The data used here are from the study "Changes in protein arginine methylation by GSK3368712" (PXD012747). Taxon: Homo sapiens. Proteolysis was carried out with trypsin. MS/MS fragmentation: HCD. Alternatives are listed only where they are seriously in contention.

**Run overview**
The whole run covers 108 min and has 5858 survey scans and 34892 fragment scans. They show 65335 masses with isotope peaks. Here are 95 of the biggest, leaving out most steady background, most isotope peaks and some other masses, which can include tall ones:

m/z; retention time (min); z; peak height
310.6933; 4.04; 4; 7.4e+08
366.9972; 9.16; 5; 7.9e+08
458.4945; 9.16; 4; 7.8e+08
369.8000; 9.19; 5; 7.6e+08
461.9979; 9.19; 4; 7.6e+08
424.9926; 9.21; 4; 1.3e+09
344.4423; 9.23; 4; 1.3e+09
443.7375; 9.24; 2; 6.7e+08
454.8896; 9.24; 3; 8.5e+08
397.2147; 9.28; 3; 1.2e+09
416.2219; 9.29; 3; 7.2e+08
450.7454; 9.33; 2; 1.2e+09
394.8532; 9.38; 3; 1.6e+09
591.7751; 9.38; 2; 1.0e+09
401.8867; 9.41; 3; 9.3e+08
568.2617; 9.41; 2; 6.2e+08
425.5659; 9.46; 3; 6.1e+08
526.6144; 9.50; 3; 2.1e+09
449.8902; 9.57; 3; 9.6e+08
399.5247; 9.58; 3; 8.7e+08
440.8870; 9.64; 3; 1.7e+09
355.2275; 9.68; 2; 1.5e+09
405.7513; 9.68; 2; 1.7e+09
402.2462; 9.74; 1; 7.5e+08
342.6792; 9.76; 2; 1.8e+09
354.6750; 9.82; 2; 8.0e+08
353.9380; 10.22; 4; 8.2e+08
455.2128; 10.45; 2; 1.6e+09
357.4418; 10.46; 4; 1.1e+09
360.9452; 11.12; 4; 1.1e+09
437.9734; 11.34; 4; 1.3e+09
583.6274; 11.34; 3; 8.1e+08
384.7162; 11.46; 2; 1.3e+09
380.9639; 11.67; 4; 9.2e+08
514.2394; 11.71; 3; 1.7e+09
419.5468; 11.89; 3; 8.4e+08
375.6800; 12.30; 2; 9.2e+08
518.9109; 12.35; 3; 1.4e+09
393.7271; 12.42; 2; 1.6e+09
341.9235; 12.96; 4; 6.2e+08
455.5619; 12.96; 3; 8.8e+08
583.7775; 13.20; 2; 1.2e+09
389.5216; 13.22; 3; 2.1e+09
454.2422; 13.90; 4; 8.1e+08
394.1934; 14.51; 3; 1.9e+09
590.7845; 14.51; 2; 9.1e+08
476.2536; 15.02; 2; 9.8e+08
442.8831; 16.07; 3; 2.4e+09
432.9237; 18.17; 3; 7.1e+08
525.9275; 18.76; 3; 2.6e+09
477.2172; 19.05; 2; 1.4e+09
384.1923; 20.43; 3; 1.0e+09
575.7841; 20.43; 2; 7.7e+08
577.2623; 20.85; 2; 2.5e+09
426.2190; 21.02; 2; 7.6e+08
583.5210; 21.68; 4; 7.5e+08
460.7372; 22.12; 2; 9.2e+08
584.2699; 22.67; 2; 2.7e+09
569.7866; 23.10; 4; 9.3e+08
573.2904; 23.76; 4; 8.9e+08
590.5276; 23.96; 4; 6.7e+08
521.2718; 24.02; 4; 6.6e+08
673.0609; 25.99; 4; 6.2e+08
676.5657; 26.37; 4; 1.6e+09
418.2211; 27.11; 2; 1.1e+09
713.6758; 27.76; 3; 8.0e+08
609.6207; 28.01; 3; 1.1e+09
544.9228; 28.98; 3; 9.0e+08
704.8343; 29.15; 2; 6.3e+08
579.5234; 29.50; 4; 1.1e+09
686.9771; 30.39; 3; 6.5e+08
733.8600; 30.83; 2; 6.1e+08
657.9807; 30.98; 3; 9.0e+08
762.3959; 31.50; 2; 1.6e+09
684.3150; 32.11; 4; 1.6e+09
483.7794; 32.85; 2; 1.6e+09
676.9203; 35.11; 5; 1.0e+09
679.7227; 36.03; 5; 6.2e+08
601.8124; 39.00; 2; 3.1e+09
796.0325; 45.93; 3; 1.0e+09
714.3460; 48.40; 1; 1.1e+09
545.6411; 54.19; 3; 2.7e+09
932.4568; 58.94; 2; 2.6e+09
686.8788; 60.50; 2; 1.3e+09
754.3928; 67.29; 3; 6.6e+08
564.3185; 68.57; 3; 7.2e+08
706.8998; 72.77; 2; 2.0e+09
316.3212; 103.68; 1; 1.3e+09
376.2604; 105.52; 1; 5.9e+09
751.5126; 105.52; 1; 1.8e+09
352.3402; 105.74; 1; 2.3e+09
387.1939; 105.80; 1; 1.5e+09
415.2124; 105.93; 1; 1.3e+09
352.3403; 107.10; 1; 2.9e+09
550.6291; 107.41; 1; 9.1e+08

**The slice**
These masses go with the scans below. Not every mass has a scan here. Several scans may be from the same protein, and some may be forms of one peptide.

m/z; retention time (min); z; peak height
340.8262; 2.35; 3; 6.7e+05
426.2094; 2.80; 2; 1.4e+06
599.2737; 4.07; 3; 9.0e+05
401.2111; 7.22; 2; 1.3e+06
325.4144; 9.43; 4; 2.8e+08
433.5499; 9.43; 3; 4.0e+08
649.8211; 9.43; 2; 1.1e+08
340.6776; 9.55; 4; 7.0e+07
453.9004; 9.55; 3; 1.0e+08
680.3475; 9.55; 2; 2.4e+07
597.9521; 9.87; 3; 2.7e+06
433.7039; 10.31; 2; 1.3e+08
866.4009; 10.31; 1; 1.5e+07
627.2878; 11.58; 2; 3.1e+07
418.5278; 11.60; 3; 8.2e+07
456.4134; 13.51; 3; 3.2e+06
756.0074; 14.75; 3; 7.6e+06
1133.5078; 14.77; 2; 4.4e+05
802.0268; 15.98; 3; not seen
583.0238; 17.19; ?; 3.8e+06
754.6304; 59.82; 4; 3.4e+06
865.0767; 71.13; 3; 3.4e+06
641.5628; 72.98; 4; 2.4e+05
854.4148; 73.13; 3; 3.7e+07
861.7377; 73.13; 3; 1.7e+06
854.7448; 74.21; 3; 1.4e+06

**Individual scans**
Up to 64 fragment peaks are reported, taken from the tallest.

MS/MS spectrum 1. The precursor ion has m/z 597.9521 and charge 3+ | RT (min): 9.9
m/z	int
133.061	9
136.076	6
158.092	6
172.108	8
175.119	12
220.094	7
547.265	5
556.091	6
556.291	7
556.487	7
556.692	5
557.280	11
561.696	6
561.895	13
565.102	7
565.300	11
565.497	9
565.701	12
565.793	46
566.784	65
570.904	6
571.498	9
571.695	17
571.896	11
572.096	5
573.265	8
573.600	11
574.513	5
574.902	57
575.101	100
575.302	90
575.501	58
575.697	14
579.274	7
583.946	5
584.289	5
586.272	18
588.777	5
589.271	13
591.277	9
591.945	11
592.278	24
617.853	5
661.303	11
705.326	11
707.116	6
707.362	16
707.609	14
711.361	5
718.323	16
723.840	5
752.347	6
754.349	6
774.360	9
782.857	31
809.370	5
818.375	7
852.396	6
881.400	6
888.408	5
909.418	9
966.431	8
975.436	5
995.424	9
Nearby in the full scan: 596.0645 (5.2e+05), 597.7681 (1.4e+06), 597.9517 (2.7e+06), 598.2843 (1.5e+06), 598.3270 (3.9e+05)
Peak identities:
y1 +R: 175.119
y7: 547.265
y9 +GG: 661.303
y10 +G: 718.323
y13 +GGY: 995.424
y18^2: 754.349
y19^2 +G: 782.857
b17^2: 723.840
b18^2 +G: 752.347
b20^2 +GG: 809.370
y1-17: 158.092
y8-18: 586.272
b12-18^2: 557.280
p-18^3: 591.945
p-17^3: 592.278
Imm-Y: 136.076
Best hit: GR[+14.0157]GGPMGR[+14.0157]GGYGGGGSGGGGR (0.85)

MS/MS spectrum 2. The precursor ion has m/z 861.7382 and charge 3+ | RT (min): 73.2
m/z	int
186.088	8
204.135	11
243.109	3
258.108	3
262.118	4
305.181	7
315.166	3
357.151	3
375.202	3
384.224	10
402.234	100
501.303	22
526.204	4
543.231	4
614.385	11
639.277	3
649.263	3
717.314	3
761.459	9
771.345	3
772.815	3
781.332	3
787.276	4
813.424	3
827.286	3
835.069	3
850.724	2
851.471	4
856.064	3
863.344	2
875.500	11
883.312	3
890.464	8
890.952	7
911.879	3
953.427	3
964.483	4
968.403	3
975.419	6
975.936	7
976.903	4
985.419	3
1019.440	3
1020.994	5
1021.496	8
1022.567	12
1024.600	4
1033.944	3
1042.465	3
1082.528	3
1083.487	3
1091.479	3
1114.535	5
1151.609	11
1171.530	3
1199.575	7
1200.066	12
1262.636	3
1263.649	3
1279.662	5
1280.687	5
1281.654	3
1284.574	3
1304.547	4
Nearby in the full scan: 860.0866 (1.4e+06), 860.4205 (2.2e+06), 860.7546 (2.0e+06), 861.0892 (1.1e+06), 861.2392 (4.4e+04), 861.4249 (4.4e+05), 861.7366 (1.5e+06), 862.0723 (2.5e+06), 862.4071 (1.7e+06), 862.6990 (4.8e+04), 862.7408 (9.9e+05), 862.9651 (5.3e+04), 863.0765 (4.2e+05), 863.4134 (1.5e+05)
Peak identities: -
Best hit: no peptide assigned

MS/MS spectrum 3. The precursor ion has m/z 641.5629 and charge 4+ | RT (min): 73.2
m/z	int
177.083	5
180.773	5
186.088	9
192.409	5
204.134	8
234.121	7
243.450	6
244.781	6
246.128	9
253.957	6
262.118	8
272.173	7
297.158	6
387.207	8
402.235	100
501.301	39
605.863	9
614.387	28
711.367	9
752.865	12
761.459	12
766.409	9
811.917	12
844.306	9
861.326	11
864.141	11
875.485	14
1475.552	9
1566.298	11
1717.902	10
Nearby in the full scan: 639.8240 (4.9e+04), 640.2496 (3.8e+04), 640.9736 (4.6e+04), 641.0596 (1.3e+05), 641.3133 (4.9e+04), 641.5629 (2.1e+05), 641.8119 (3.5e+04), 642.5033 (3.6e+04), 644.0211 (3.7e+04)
Peak identities:
y2 +GK: 204.134
y4 +PT: 402.235
y5 +V: 501.301
y6 +I: 614.387
y7 +F: 761.459
y8 +N: 875.485
b2 +GQ: 186.088
b8: 861.326
b8-17: 844.306
int. FN: 262.118
Best hit: GQGNWNM[+15.9949]GPPGGLQEFNFIVPTGK at M+2 (0.70) / GQGNW[+15.9949]NMGPPGGLQEFNFIVPTGK at M+2 (0.15)
The peaks do not settle the modification site.

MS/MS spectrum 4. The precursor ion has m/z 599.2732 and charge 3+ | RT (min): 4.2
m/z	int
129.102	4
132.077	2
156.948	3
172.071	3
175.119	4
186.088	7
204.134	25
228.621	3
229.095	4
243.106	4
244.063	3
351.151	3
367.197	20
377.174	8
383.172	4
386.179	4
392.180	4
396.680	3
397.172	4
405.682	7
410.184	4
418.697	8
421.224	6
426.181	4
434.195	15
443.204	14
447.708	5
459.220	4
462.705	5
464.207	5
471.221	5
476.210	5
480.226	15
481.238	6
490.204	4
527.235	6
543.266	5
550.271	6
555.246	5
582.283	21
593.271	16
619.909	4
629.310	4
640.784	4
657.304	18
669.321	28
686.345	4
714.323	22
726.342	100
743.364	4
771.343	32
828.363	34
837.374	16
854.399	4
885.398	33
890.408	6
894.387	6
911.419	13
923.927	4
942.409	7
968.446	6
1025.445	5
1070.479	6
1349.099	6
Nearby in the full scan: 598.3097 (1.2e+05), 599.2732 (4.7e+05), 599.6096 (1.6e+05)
Peak identities:
y2 +GK: 204.134
y3 +Y: 367.197
y4 +N: 481.238
y5 +T: 582.283
y6 +S: 669.321
y7 +G: 726.342
y8 +Q: 854.399
y9 +G: 911.419
y10 +G: 968.446
y11 +G: 1025.445
b2 +GN: 172.071
b6: 543.266
b8 +GG: 657.304
b9 +G: 714.323
b10 +G: 771.343
b10^2: 386.179
b11 +G: 828.363
b12 +G: 885.398
b12^2: 443.204
b13 +G: 942.409
b14 +Q: 1070.479
y1-18: 129.102
y4-17: 464.207
y8-17: 837.374
y8-18^2: 418.697
y9-17: 894.387
y9-17^2: 447.708
y10-17^2: 476.210
b10-18^2: 377.174
b11-18^2: 405.682
b12-18^2: 434.195
b13-18^2: 462.705
b14-17^2: 527.235
b15-18^2: 555.246
a8: 629.310
p-18^3: 593.271
int. GQ: 186.088
int. GGGG: 229.095
int. GGQ: 243.106
Best hit: GNR[+14.0157]GSGGGGGGGGQGSTNYGK (0.99)

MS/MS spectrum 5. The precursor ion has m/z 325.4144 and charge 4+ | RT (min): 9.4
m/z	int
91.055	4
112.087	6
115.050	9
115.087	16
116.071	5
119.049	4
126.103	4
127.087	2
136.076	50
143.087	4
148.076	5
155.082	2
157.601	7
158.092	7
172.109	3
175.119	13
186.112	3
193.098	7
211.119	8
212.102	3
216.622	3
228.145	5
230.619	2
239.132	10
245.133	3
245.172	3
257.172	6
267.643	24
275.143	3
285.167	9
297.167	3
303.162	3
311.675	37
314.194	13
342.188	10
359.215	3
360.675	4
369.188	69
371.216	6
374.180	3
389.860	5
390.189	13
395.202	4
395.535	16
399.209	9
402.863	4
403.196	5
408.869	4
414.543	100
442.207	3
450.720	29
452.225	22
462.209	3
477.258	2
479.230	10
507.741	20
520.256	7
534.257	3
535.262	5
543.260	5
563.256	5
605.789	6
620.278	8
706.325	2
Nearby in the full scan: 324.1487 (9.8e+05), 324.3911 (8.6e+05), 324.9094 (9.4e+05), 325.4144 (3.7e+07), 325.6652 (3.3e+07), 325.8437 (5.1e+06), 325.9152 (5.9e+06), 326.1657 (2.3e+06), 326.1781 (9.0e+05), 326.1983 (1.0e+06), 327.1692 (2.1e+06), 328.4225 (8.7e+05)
Peak identities:
y1 +R: 175.119
y3 +GY: 395.202
y4 +G: 452.225
y5^2 +R[+14.0157]: 311.675
y6^2 +D: 369.188
y7^2 +Y: 450.720
y8^2 +G: 479.230
y9^2 +G: 507.741
y10^3 +R[+14.0157]: 395.535
y11^3 +G: 414.543
b2 +GG: 115.050
b3 +R[+14.0157]: 285.167
b3^2: 143.087
b4 +G: 342.188
b5 +G: 399.209
y1-17: 158.092
y5-17^2: 303.162
y6-17^2: 360.675
y7-17^2: 442.207
a3: 257.172
a4: 314.194
a5: 371.216
int. GR[+14.0157]: 228.145
Imm-R-17: 112.087
Imm-Y: 136.076
Best hit: GGR[+14.0157]GGYDR[+14.0157]GGYR (0.85)

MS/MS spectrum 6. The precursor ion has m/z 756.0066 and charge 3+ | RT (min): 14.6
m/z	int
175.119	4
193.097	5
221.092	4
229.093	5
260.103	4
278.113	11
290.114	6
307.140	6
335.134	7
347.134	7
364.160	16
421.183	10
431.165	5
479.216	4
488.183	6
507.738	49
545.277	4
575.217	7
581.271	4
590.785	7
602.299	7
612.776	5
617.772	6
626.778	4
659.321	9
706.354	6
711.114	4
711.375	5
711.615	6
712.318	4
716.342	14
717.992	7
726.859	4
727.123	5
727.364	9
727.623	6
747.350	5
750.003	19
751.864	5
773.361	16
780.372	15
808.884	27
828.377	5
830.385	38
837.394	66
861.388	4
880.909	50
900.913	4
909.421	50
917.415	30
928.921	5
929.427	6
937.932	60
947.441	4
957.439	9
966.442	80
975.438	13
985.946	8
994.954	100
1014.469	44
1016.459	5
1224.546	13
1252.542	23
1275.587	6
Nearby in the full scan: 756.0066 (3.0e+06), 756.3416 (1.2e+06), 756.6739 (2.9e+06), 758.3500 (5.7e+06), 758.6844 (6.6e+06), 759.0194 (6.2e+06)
Peak identities:
y1 +R: 175.119
y5: 545.277
y6 +G: 602.299
y7 +G: 659.321
y8 +G: 716.342
y9 +G: 773.361
y10 +G: 830.385
y11 +S: 917.415
y12 +P: 1014.469
y12^2: 507.738
y13^2 +F: 581.271
y15 +GG: 1275.587
y17^2 +GR[+14.0157]: 751.864
y18^2 +G: 780.372
y19^2 +G: 808.884
y20^2 +G: 837.394
y21^2 +S: 880.909
y22^2 +G: 909.421
y23^2 +G: 937.932
y24^2 +G: 966.442
y25^2 +G: 994.954
y26^3 +Y: 717.992
b3 +GGY: 278.113
b4 +G: 335.134
b16: 1252.542
b16^2: 626.778
y22-17^2: 900.913
y23-18^2: 928.921
y23-17^2: 929.427
y24-18^2: 957.439
y25-18^2: 985.946
b3-18: 260.103
b6-18: 431.165
b7-18: 488.183
b8-18: 575.217
b16-18^2: 617.772
a4: 307.140
a16: 1224.546
p-18^3: 750.003
int. GY-28: 193.097
int. GY: 221.092
int. GGGG: 229.093
Best hit: GGYGGGGSGGGGR[+14.0157]GGFPSGGGGGGGQQR (0.99)

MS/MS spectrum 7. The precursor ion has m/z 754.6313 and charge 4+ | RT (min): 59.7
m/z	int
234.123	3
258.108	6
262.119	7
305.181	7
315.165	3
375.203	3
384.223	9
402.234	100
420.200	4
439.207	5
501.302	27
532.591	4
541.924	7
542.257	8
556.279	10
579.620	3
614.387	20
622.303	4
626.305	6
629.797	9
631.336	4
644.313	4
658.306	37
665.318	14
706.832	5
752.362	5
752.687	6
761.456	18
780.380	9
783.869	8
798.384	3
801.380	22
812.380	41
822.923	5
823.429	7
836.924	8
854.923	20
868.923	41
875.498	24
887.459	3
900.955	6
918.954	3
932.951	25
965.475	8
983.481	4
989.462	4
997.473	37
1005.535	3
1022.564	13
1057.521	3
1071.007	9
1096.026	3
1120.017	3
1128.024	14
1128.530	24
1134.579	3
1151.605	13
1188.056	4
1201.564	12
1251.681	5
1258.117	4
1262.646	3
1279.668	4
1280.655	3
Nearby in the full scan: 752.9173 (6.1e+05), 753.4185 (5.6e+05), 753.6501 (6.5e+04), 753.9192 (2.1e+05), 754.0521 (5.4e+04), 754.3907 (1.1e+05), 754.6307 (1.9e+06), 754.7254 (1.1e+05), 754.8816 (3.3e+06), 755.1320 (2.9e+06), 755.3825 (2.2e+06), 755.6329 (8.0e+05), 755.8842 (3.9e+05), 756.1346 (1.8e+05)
Peak identities:
y3 +TGK: 305.181
y4 +P: 402.234
y5 +V: 501.302
y6 +I: 614.387
y7 +F: 761.456
y8 +N: 875.498
y9 +F: 1022.564
y10 +E: 1151.605
y11 +Q: 1279.668
b10^2: 556.279
b11^2 +M[+15.9949]: 629.797
b11^3: 420.200
b12^2 +G: 658.306
b12^3: 439.207
b13^2 +P: 706.832
b15^2 +PG: 783.869
b16^2 +G: 812.380
b16^3: 541.924
b17^2 +L: 868.923
b17^3: 579.620
b18^2 +Q: 932.951
b18^3: 622.303
b19^2 +E: 997.473
b19^3: 665.318
b20^2 +F: 1071.007
b21^2 +N: 1128.024
b21^3: 752.362
b22^2 +F: 1201.564
b22^3: 801.380
y4-18: 384.223
y9-17: 1005.535
y10-17: 1134.579
y11-17: 1262.646
y11-18^2: 631.336
int. FN-28: 234.123
int. QE: 258.108
int. FN: 262.119
int. NFI: 375.203
b16^3 isotope: 542.257
b21^2 isotope: 1128.530
Best hit: GR[+28.0313]GRGQGNWNM[+15.9949]GPPGGLQEFNFIVPTGK (0.40) / GRGR[+28.0313]GQGNWNM[+15.9949]GPPGGLQEFNFIVPTGK (0.40)
The peaks do not settle the modification site.

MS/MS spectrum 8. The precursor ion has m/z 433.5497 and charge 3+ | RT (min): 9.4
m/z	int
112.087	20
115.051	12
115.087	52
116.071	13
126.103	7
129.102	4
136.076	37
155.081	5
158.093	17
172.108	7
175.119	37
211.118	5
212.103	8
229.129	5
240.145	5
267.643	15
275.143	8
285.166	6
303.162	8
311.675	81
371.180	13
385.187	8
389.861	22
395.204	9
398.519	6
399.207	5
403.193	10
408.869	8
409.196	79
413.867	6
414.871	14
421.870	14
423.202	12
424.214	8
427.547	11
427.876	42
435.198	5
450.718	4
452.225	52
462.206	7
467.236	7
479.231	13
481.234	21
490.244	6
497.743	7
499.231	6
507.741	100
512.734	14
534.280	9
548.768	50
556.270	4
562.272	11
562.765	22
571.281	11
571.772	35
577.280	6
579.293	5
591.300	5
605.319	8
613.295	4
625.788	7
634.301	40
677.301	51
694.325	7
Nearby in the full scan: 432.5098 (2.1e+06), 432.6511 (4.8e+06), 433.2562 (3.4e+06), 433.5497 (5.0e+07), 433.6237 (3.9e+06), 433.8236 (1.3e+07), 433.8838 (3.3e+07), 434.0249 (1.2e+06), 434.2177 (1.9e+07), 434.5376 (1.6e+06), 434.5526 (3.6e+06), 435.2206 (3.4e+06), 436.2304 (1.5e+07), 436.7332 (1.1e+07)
The same neutral mass as scan 5, at another charge and at about the same time. The peaks in common include scan 5's b5, y1, y3, y4, y5^2, y7^2, y8^2 and y9^2.
Peak identities:
y1 +R: 175.119
y3 +GY: 395.204
y4 +G: 452.225
y5^2 +R[+14.0157]: 311.675
y7^2 +YD: 450.718
y8^2 +G: 479.231
y9^2 +G: 507.741
b2 +GG: 115.051
b3 +R[+14.0157]: 285.166
b5 +GG: 399.207
b6 +Y: 562.272
b7 +D: 677.301
b8^2 +R[+14.0157]: 424.214
b10^2 +GG: 481.234
b11^2 +Y: 562.765
y1-17: 158.093
y4-17: 435.198
y5-17: 605.319
y5-17^2: 303.162
y9-17^2: 499.231
a6: 534.280
p-18^3: 427.547
p-17^3: 427.876
Imm-R-17: 112.087
Imm-Y: 136.076
Best hit: GGR[+14.0157]GGYDR[+14.0157]GGYR (0.85)

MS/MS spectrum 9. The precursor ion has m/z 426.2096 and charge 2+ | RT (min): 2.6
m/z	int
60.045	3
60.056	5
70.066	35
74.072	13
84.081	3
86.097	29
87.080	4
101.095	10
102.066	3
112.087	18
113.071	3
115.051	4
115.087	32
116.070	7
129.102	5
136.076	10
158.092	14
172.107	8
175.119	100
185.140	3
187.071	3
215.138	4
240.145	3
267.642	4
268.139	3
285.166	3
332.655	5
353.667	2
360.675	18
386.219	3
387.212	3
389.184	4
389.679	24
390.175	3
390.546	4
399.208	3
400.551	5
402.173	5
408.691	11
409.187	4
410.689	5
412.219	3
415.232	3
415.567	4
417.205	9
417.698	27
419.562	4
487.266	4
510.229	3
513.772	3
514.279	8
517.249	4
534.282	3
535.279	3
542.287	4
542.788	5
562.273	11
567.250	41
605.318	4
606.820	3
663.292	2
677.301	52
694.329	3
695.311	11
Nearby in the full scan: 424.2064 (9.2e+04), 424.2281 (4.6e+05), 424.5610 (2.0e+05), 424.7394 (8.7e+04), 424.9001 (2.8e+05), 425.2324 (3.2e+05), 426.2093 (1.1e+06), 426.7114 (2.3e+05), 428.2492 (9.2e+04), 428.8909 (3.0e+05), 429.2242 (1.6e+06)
Compared with scan 8, this peptide measures about 447.22 Da lighter. Shared peaks include that scan's b2, b3, b5, b6, b7 and y1.
Peak identities:
y1 +R: 175.119
y4 +GYD: 510.229
y5 +G: 567.250
b2 +GG: 115.051
b3 +R[+14.0157]: 285.166
b5 +GG: 399.208
b6 +Y: 562.273
b7 +D: 677.301
y1-17: 158.092
y6-17^2: 360.675
y7-17^2: 389.184
b3-17: 268.139
p-18^2: 417.205
p-17^2: 417.698
Imm-R-17: 112.087
Imm-Y: 136.076
Best hit: GGR[+14.0157]GGYDR (0.99)

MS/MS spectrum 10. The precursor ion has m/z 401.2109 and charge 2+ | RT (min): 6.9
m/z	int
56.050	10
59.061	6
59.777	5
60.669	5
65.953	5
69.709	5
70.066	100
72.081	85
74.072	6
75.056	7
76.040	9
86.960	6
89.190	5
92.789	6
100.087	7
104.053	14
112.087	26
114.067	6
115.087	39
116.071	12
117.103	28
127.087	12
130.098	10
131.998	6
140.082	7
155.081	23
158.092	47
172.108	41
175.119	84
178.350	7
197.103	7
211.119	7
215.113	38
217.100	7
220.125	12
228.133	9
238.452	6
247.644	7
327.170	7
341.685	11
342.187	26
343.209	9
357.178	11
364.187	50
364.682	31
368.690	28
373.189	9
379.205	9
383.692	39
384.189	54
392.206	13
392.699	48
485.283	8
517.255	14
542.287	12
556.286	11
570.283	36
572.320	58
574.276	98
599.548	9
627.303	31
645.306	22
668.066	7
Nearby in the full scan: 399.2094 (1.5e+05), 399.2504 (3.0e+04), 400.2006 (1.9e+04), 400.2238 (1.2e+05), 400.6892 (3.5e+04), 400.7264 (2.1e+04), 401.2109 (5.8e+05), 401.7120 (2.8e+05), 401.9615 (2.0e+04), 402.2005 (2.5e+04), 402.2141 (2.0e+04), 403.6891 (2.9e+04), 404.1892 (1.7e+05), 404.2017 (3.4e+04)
Peak identities:
y1 +R: 175.119
y5: 517.255
y6 +G: 574.276
b4: 342.187
b5^2 +P: 220.125
b6 +M: 570.283
b7 +G: 627.303
y1-17: 158.092
y2-17: 215.113
y7-17^2: 364.187
b2-17: 211.119
a6: 542.287
p-18^2: 392.206
p-17^2: 392.699
int. GP-28: 127.087
int. GP: 155.081
Imm-P: 70.066
Imm-M: 104.053
Imm-R-17: 112.087
Best hit: GR[+14.0157]GGPMGR (0.99)

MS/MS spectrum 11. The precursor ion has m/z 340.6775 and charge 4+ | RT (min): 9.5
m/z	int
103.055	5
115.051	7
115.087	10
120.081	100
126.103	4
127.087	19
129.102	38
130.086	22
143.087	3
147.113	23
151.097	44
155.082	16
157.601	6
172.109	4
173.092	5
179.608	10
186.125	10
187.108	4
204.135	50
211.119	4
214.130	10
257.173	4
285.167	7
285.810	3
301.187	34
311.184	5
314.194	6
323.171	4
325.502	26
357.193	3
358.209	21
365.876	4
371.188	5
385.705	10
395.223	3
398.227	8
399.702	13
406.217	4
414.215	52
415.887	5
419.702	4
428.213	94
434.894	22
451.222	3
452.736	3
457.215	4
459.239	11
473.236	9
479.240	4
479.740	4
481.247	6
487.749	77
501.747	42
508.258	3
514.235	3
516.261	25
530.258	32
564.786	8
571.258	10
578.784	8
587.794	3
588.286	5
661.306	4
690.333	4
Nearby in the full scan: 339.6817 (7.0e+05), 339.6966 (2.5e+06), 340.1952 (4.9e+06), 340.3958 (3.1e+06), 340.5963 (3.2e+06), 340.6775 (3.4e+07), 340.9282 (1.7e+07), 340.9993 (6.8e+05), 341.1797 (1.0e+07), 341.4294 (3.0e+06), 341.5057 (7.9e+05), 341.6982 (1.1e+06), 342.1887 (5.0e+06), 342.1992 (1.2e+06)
Peak identities:
y1 +K: 147.113
y2 +G: 204.135
y3 +P: 301.187
y3^2: 151.097
y4 +G: 358.209
y4^2: 179.608
y8^2: 395.223
y9^2 +D: 452.736
y10^2 +G: 481.247
y13^3 +R[+14.0157]GG: 415.887
y14^3 +G: 434.894
b2 +GG: 115.051
b3 +R[+14.0157]: 285.167
b3^2: 143.087
b7: 571.258
b8^2 +R[+14.0157]: 371.188
b9^2 +G: 399.702
b10^2 +G: 428.213
b10^3: 285.810
b11^2 +F: 501.747
b12^2 +G: 530.258
b13^2 +P: 578.784
y1-18: 129.102
y1-17: 130.086
y2-18: 186.125
y2-17: 187.108
b10-17^2: 419.702
a3: 257.173
int. GP-28: 127.087
int. GP: 155.082
Imm-F: 120.081
Best hit: GGR[+14.0157]GGGDR[+14.0157]GGFGPGK (0.85)

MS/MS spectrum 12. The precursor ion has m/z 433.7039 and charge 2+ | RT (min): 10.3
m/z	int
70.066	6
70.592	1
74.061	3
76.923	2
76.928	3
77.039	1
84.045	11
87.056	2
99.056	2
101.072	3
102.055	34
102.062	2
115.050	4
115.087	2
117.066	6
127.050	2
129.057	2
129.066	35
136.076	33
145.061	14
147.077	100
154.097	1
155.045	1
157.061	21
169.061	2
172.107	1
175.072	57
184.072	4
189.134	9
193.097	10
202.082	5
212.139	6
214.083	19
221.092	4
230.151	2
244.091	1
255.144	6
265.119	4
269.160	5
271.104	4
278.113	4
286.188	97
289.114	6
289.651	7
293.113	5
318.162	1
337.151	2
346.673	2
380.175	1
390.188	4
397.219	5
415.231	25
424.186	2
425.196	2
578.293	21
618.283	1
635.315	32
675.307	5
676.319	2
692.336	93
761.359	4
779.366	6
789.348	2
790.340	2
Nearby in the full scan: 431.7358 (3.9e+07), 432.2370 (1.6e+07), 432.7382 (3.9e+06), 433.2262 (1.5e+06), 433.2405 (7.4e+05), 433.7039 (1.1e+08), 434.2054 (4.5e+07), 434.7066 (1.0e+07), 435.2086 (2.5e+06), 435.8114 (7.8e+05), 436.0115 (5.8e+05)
Peak identities:
y1 +R[+14.0157]: 189.134
y2 +P: 286.188
y3 +E: 415.231
y4 +Y: 578.293
y4^2: 289.651
y5 +G: 635.315
y5^2: 318.162
y6 +G: 692.336
y6^2: 346.673
y7 +S: 779.366
y7^2: 390.188
b2 +SS: 175.072
b4 +GG: 289.114
y1-17: 172.107
y2-17: 269.160
y3-18: 397.219
y5-17: 618.283
y6-17: 675.307
y7-18: 761.359
b2-18: 157.061
b3-18: 214.083
b4-18: 271.104
a2: 147.077
p-17^2: 425.196
int. GG-28: 87.056
int. GG: 115.050
int. SG-28: 117.066
int. SG-18: 127.050
int. SG: 145.061
int. SGG-18: 184.072
int. GY-28: 193.097
int. SGG: 202.082
int. GY: 221.092
int. YE-28: 265.119
int. GGY: 278.113
int. YE: 293.113
Imm-P: 70.066
Imm-E-18: 84.045
Imm-E: 102.055
Imm-Y: 136.076
Best hit: SSGGYEPR[+14.0157] (0.99)

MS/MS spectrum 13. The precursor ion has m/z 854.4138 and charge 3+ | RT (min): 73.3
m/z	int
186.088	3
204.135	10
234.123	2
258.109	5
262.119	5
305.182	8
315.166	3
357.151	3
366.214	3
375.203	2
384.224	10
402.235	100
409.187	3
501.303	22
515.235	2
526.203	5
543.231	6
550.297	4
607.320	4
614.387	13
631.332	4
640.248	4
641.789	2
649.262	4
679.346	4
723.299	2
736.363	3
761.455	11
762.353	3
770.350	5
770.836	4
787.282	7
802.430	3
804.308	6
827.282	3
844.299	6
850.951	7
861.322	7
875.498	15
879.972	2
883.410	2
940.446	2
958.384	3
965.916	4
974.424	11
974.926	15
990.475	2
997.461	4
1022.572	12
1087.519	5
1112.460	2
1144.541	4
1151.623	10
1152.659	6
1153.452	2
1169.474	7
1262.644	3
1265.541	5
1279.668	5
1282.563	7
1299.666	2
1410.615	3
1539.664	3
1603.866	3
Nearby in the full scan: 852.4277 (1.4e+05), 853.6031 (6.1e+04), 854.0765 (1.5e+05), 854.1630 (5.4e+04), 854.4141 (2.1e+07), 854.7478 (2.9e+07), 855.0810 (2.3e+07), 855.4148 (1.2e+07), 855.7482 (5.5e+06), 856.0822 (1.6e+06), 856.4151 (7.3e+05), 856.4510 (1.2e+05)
Peak identities:
y2 +GK: 204.135
y3 +T: 305.182
y4 +P: 402.235
y5 +V: 501.303
y6 +I: 614.387
y7 +F: 761.455
y8 +N: 875.498
y9 +F: 1022.572
y11 +QE: 1279.668
y15^2: 802.430
y16^2 +P: 850.951
b2 +GQ: 186.088
b4 +GN: 357.151
b5 +W: 543.231
b7 +NM[+15.9949]: 804.308
b8 +G: 861.322
b9 +P: 958.384
b11 +PG: 1112.460
b12 +G: 1169.474
b13 +L: 1282.563
b14 +Q: 1410.615
b15 +E: 1539.664
y4-18: 384.224
y11-17: 1262.644
y11-18^2: 631.332
b5-17: 526.203
b6-17: 640.248
b7-17: 787.282
b8-17: 844.299
b13-17: 1265.541
a5: 515.235
int. FN-28: 234.123
int. QE: 258.109
int. FN: 262.119
int. NFI: 375.203
int. FNF: 409.187
int. PPGGLQ: 550.297
Best hit: GQGNWNM[+15.9949]GPPGGLQEFNFIVPTGK (0.99)

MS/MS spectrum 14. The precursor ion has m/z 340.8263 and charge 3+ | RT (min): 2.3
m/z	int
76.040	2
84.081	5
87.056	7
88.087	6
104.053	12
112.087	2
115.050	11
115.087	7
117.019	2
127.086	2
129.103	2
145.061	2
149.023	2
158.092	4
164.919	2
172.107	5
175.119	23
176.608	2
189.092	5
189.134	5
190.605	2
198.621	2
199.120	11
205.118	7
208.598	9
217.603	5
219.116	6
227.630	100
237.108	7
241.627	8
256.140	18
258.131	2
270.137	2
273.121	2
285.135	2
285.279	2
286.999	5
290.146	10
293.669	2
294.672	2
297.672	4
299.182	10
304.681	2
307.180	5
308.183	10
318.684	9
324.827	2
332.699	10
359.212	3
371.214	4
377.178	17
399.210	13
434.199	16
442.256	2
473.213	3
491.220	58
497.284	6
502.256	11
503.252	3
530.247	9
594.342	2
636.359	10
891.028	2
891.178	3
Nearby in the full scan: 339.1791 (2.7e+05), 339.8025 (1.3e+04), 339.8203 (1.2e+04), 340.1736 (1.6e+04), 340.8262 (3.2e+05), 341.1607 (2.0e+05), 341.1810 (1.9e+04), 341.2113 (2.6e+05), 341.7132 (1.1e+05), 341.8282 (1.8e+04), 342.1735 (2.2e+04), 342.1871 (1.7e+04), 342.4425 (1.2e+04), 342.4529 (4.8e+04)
Peak identities:
y1 +R: 175.119
y2 +D: 290.146
y3 +S: 377.178
y3^2: 189.092
y4 +G: 434.199
y4^2: 217.603
y5 +G: 491.220
b2 +GG: 115.050
b5 +R[+14.0157]GG: 399.210
b6 +M: 530.247
y1-17: 158.092
y2-17: 273.121
y4-18^2: 208.598
y5-18: 473.213
y5-18^2: 237.108
b7-18^2: 285.135
a2: 87.056
a5: 371.214
a6: 502.256
int. GS: 145.061
Imm-M: 104.053
Imm-R-17: 112.087
Best hit: GGR[+14.0157]GGMGGSDR (0.99)

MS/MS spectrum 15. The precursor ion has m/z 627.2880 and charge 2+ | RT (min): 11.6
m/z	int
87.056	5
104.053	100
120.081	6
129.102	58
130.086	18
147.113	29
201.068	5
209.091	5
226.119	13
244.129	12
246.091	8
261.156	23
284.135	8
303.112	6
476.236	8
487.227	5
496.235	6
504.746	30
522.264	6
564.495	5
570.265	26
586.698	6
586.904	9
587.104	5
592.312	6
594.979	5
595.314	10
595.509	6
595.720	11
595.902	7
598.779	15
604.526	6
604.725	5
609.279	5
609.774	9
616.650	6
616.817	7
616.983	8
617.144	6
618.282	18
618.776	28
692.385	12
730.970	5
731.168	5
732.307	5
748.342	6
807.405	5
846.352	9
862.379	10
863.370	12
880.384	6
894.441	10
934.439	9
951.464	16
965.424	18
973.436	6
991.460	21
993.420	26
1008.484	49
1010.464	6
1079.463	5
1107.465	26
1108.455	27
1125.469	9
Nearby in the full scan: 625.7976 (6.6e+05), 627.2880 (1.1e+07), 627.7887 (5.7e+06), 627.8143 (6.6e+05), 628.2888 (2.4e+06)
Peak identities:
y1 +K: 147.113
y2 +N: 261.156
y5 +GGF: 522.264
y6 +R[+14.0157]: 692.385
y7 +D: 807.405
y8 +S: 894.441
y9 +G: 951.464
y9^2: 476.236
y10 +G: 1008.484
y10^2: 504.746
y11^2 +M: 570.265
y12^2 +G: 598.779
b3 +GGM: 246.091
b4 +G: 303.112
b8: 732.307
b10 +GG: 846.352
b11 +F: 993.420
b12 +N: 1107.465
y1-18: 129.102
y1-17: 130.086
y2-17: 244.129
y9-17: 934.439
y10-17: 991.460
y10-17^2: 496.235
a2: 87.056
a11: 965.424
a12: 1079.463
p-18^2: 618.282
p-17^2: 618.776
Imm-M: 104.053
Imm-F: 120.081
Best hit: GGMGGSDR[+14.0157]GGFNK (0.99)

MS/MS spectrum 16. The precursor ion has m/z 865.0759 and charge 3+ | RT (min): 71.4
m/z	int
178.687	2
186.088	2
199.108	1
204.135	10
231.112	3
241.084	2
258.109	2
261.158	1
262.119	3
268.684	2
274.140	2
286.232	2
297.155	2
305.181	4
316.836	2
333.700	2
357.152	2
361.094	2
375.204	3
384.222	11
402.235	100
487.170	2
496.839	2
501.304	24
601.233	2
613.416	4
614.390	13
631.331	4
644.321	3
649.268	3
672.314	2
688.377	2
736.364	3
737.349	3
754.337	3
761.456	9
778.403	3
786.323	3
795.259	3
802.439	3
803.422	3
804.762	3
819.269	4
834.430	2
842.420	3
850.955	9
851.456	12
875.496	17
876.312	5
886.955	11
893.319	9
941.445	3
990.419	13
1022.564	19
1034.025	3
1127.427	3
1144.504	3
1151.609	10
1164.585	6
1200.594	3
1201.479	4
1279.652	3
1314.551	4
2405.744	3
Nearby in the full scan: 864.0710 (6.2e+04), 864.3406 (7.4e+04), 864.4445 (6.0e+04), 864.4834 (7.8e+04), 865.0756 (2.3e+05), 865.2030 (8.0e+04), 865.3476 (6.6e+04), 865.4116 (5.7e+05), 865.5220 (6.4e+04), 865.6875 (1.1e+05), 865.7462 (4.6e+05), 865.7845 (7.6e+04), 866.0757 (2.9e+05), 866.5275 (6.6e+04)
Against scan 13, this peptide measures about 31.99 Da heavier. Recurring here: that scan's y5, y6, y7, y8, y9, y11, y15^2 and y16^2. Shifted by that mass: that scan's b8 to 893.319, b12 to 1201.479, b13 to 1314.551.
Peak identities:
y2 +GK: 204.135
y3 +T: 305.181
y4 +P: 402.235
y5 +V: 501.304
y6 +I: 614.390
y7 +F: 761.456
y8 +N: 875.496
y9 +F: 1022.564
y10 +E: 1151.609
y11 +Q: 1279.652
y15^2: 802.439
y16^2 +P: 850.955
b2 +GQ: 186.088
b4 +GN: 357.152
b8: 893.319
b12: 1201.479
b13 +L: 1314.551
y4-18: 384.222
y11-18^2: 631.331
y12-17^2: 688.377
b7-17: 819.269
b11-17: 1127.427
int. PT: 199.108
int. QE: 258.109
int. FI: 261.158
int. FN: 262.119
int. NFI: 375.204
y16^2 isotope: 851.456
Best hit: GQGNW[+31.9898]NM[+15.9949]GPPGGLQEFNFIVPTGK (0.85)

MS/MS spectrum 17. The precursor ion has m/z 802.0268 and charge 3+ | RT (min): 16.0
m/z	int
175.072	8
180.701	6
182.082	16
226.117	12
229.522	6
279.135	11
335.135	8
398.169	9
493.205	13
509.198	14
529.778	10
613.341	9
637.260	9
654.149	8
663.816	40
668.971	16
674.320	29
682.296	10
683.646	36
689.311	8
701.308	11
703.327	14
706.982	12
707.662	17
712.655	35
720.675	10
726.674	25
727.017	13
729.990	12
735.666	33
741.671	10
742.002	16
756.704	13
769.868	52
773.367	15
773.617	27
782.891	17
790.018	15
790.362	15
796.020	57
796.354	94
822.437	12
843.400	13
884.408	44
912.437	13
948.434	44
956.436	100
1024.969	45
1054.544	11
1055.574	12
Peak identities: -
Best hit: none found

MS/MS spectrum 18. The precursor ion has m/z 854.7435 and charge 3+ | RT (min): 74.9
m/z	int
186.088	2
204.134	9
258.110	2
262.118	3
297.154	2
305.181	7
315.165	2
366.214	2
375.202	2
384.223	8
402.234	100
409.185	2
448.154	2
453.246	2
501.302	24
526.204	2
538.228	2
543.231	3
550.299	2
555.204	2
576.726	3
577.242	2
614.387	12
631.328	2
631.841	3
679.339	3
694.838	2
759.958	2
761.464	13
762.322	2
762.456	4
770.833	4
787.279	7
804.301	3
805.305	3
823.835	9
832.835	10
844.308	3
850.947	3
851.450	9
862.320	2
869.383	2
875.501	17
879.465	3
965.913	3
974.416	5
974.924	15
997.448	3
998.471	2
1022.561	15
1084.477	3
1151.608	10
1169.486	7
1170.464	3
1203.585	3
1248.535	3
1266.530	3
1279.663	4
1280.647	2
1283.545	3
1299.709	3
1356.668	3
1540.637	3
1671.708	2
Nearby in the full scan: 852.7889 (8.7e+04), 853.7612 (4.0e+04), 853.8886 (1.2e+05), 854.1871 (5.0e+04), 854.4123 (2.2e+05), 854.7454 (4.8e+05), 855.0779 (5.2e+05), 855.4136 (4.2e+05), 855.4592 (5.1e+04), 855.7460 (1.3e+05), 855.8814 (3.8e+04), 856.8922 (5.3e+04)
Relative to scan 13, the neutral mass is about 0.99 Da heavier. Shared peaks include scan 13's y4, y5, y6, y7, y8, y9, y11 and y16^2. Shifted by that mass: scan 13's b7 to 805.305, b8 to 862.320, b12 to 1170.464, b13 to 1283.545, b15 to 1540.637.
Peak identities:
y2 +GK: 204.134
y3 +T: 305.181
y4 +P: 402.234
y5 +V: 501.302
y6 +I: 614.387
y7 +F: 761.464
y8 +N: 875.501
y9 +F: 1022.561
y10 +E: 1151.608
y11 +Q: 1279.663
y16^2: 850.947
y17^2 +G: 879.465
b2 +GQ: 186.088
b5 +GNW: 543.231
b7 +N[+0.9840]M[+15.9949]: 805.305
b8 +G: 862.320
b12: 1170.464
b13 +L: 1283.545
b15 +QE: 1540.637
y4-18: 384.223
y11-18^2: 631.328
b5-17: 526.204
b7-18: 787.279
b8-18: 844.308
b13-17: 1266.530
int. QE: 258.110
int. FN: 262.118
int. NFI: 375.202
int. FNF: 409.185
int. PGGLQ: 453.246
int. EFNF: 538.228
int. PPGGLQ: 550.299
Best hit: GQGNWN[+0.9840]M[+15.9949]GPPGGLQEFNFIVPTGK (0.90)

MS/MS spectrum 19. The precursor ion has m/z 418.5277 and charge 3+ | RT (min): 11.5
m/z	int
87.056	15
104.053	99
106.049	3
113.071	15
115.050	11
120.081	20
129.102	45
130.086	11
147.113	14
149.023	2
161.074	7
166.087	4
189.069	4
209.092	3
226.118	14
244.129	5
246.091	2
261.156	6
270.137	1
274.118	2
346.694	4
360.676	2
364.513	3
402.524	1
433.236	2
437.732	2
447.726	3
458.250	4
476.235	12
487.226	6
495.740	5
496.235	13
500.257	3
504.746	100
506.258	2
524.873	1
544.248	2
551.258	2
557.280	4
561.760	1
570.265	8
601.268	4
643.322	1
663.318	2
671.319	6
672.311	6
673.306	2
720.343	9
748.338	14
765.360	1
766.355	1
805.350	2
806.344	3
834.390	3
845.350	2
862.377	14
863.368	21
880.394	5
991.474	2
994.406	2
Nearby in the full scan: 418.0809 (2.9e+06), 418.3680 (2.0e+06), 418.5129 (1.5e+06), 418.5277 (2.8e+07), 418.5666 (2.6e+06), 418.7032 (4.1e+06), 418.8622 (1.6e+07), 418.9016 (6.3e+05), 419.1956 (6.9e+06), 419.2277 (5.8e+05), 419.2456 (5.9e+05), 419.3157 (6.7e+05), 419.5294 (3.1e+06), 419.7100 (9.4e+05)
Same neutral mass as scan 15, at another charge and at about the same time. Shared peaks include that scan's b3, y1, y2, y9^2, y10^2 and y11^2.
Peak identities:
y1 +K: 147.113
y2 +N: 261.156
y6^2: 346.694
y8^2 +SD: 447.726
y9^2 +G: 476.235
y10^2 +G: 504.746
y11^2 +M: 570.265
b2 +GG: 115.050
b3 +M: 246.091
y1-18: 129.102
y1-17: 130.086
y2-17: 244.129
y10-18^2: 495.740
y10-17^2: 496.235
a2: 87.056
int. GM-28: 161.074
int. GM: 189.069
Imm-M: 104.053
Imm-F: 120.081
Best hit: GGMGGSDR[+14.0157]GGFNK (0.99)

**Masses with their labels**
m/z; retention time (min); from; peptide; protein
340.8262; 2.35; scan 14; GGR[+14.0157]GGMGGSDR; FUS
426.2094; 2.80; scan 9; GGR[+14.0157]GGYDR; FUS
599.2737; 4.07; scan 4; GNR[+14.0157]GSGGGGGGGGQGSTNYGK; a variant or close relative of HNRNPAB
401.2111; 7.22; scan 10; GR[+14.0157]GGPMGR; FUS
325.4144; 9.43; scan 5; GGR[+14.0157]GGYDR[+14.0157]GGYR; FUS
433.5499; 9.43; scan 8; GGR[+14.0157]GGYDR[+14.0157]GGYR; FUS
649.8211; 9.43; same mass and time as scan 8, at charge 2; GGR[+14.0157]GGYDR[+14.0157]GGYR; FUS
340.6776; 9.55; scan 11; GGR[+14.0157]GGGDR[+14.0157]GGFGPGK; FUS
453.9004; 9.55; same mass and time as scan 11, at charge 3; GGR[+14.0157]GGGDR[+14.0157]GGFGPGK; FUS
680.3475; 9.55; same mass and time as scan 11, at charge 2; GGR[+14.0157]GGGDR[+14.0157]GGFGPGK; FUS
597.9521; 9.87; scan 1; GR[+14.0157]GGPMGR[+14.0157]GGYGGGGSGGGGR; FUS
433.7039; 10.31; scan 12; SSGGYEPR[+14.0157]; FUS
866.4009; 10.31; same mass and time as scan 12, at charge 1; SSGGYEPR[+14.0157]; FUS
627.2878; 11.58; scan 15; GGMGGSDR[+14.0157]GGFNK; FUS
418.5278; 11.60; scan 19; GGMGGSDR[+14.0157]GGFNK; FUS
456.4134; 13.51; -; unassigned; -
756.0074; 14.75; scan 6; GGYGGGGSGGGGR[+14.0157]GGFPSGGGGGGGQQR; FUS
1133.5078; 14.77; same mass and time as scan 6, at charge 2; GGYGGGGSGGGGR[+14.0157]GGFPSGGGGGGGQQR; FUS
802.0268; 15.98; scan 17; unassigned; -
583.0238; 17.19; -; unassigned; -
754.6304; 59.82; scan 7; GR[+28.0313]GRGQGNWNM[+15.9949]GPPGGLQEFNFIVPTGK (site uncertain); FUBP1
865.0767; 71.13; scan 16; GQGNW[+31.9898]NM[+15.9949]GPPGGLQEFNFIVPTGK; FUBP1
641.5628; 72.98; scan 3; GQGNWNM[+15.9949]GPPGGLQEFNFIVPTGK at M+2 (site uncertain); FUBP1
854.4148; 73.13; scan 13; GQGNWNM[+15.9949]GPPGGLQEFNFIVPTGK; FUBP1
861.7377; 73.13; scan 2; unassigned; -
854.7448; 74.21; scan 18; GQGNWN[+0.9840]M[+15.9949]GPPGGLQEFNFIVPTGK; FUBP1

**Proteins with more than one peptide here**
- Scans 1, 5, 6, 8, 9, 10, 11, 12, 14, 15 and 19: 9 peptides of RNA-binding protein FUS (FUS, P35637). These scans cover residues 235-242, 249-264, 387-422, 474-485 and 496-510 of its 526 residues.
- Scans 3, 7, 13, 16 and 18: 2 peptides of Far upstream element-binding protein 1 (FUBP1, Q96AE4). These scans cover residues 360-387 of its 644 residues.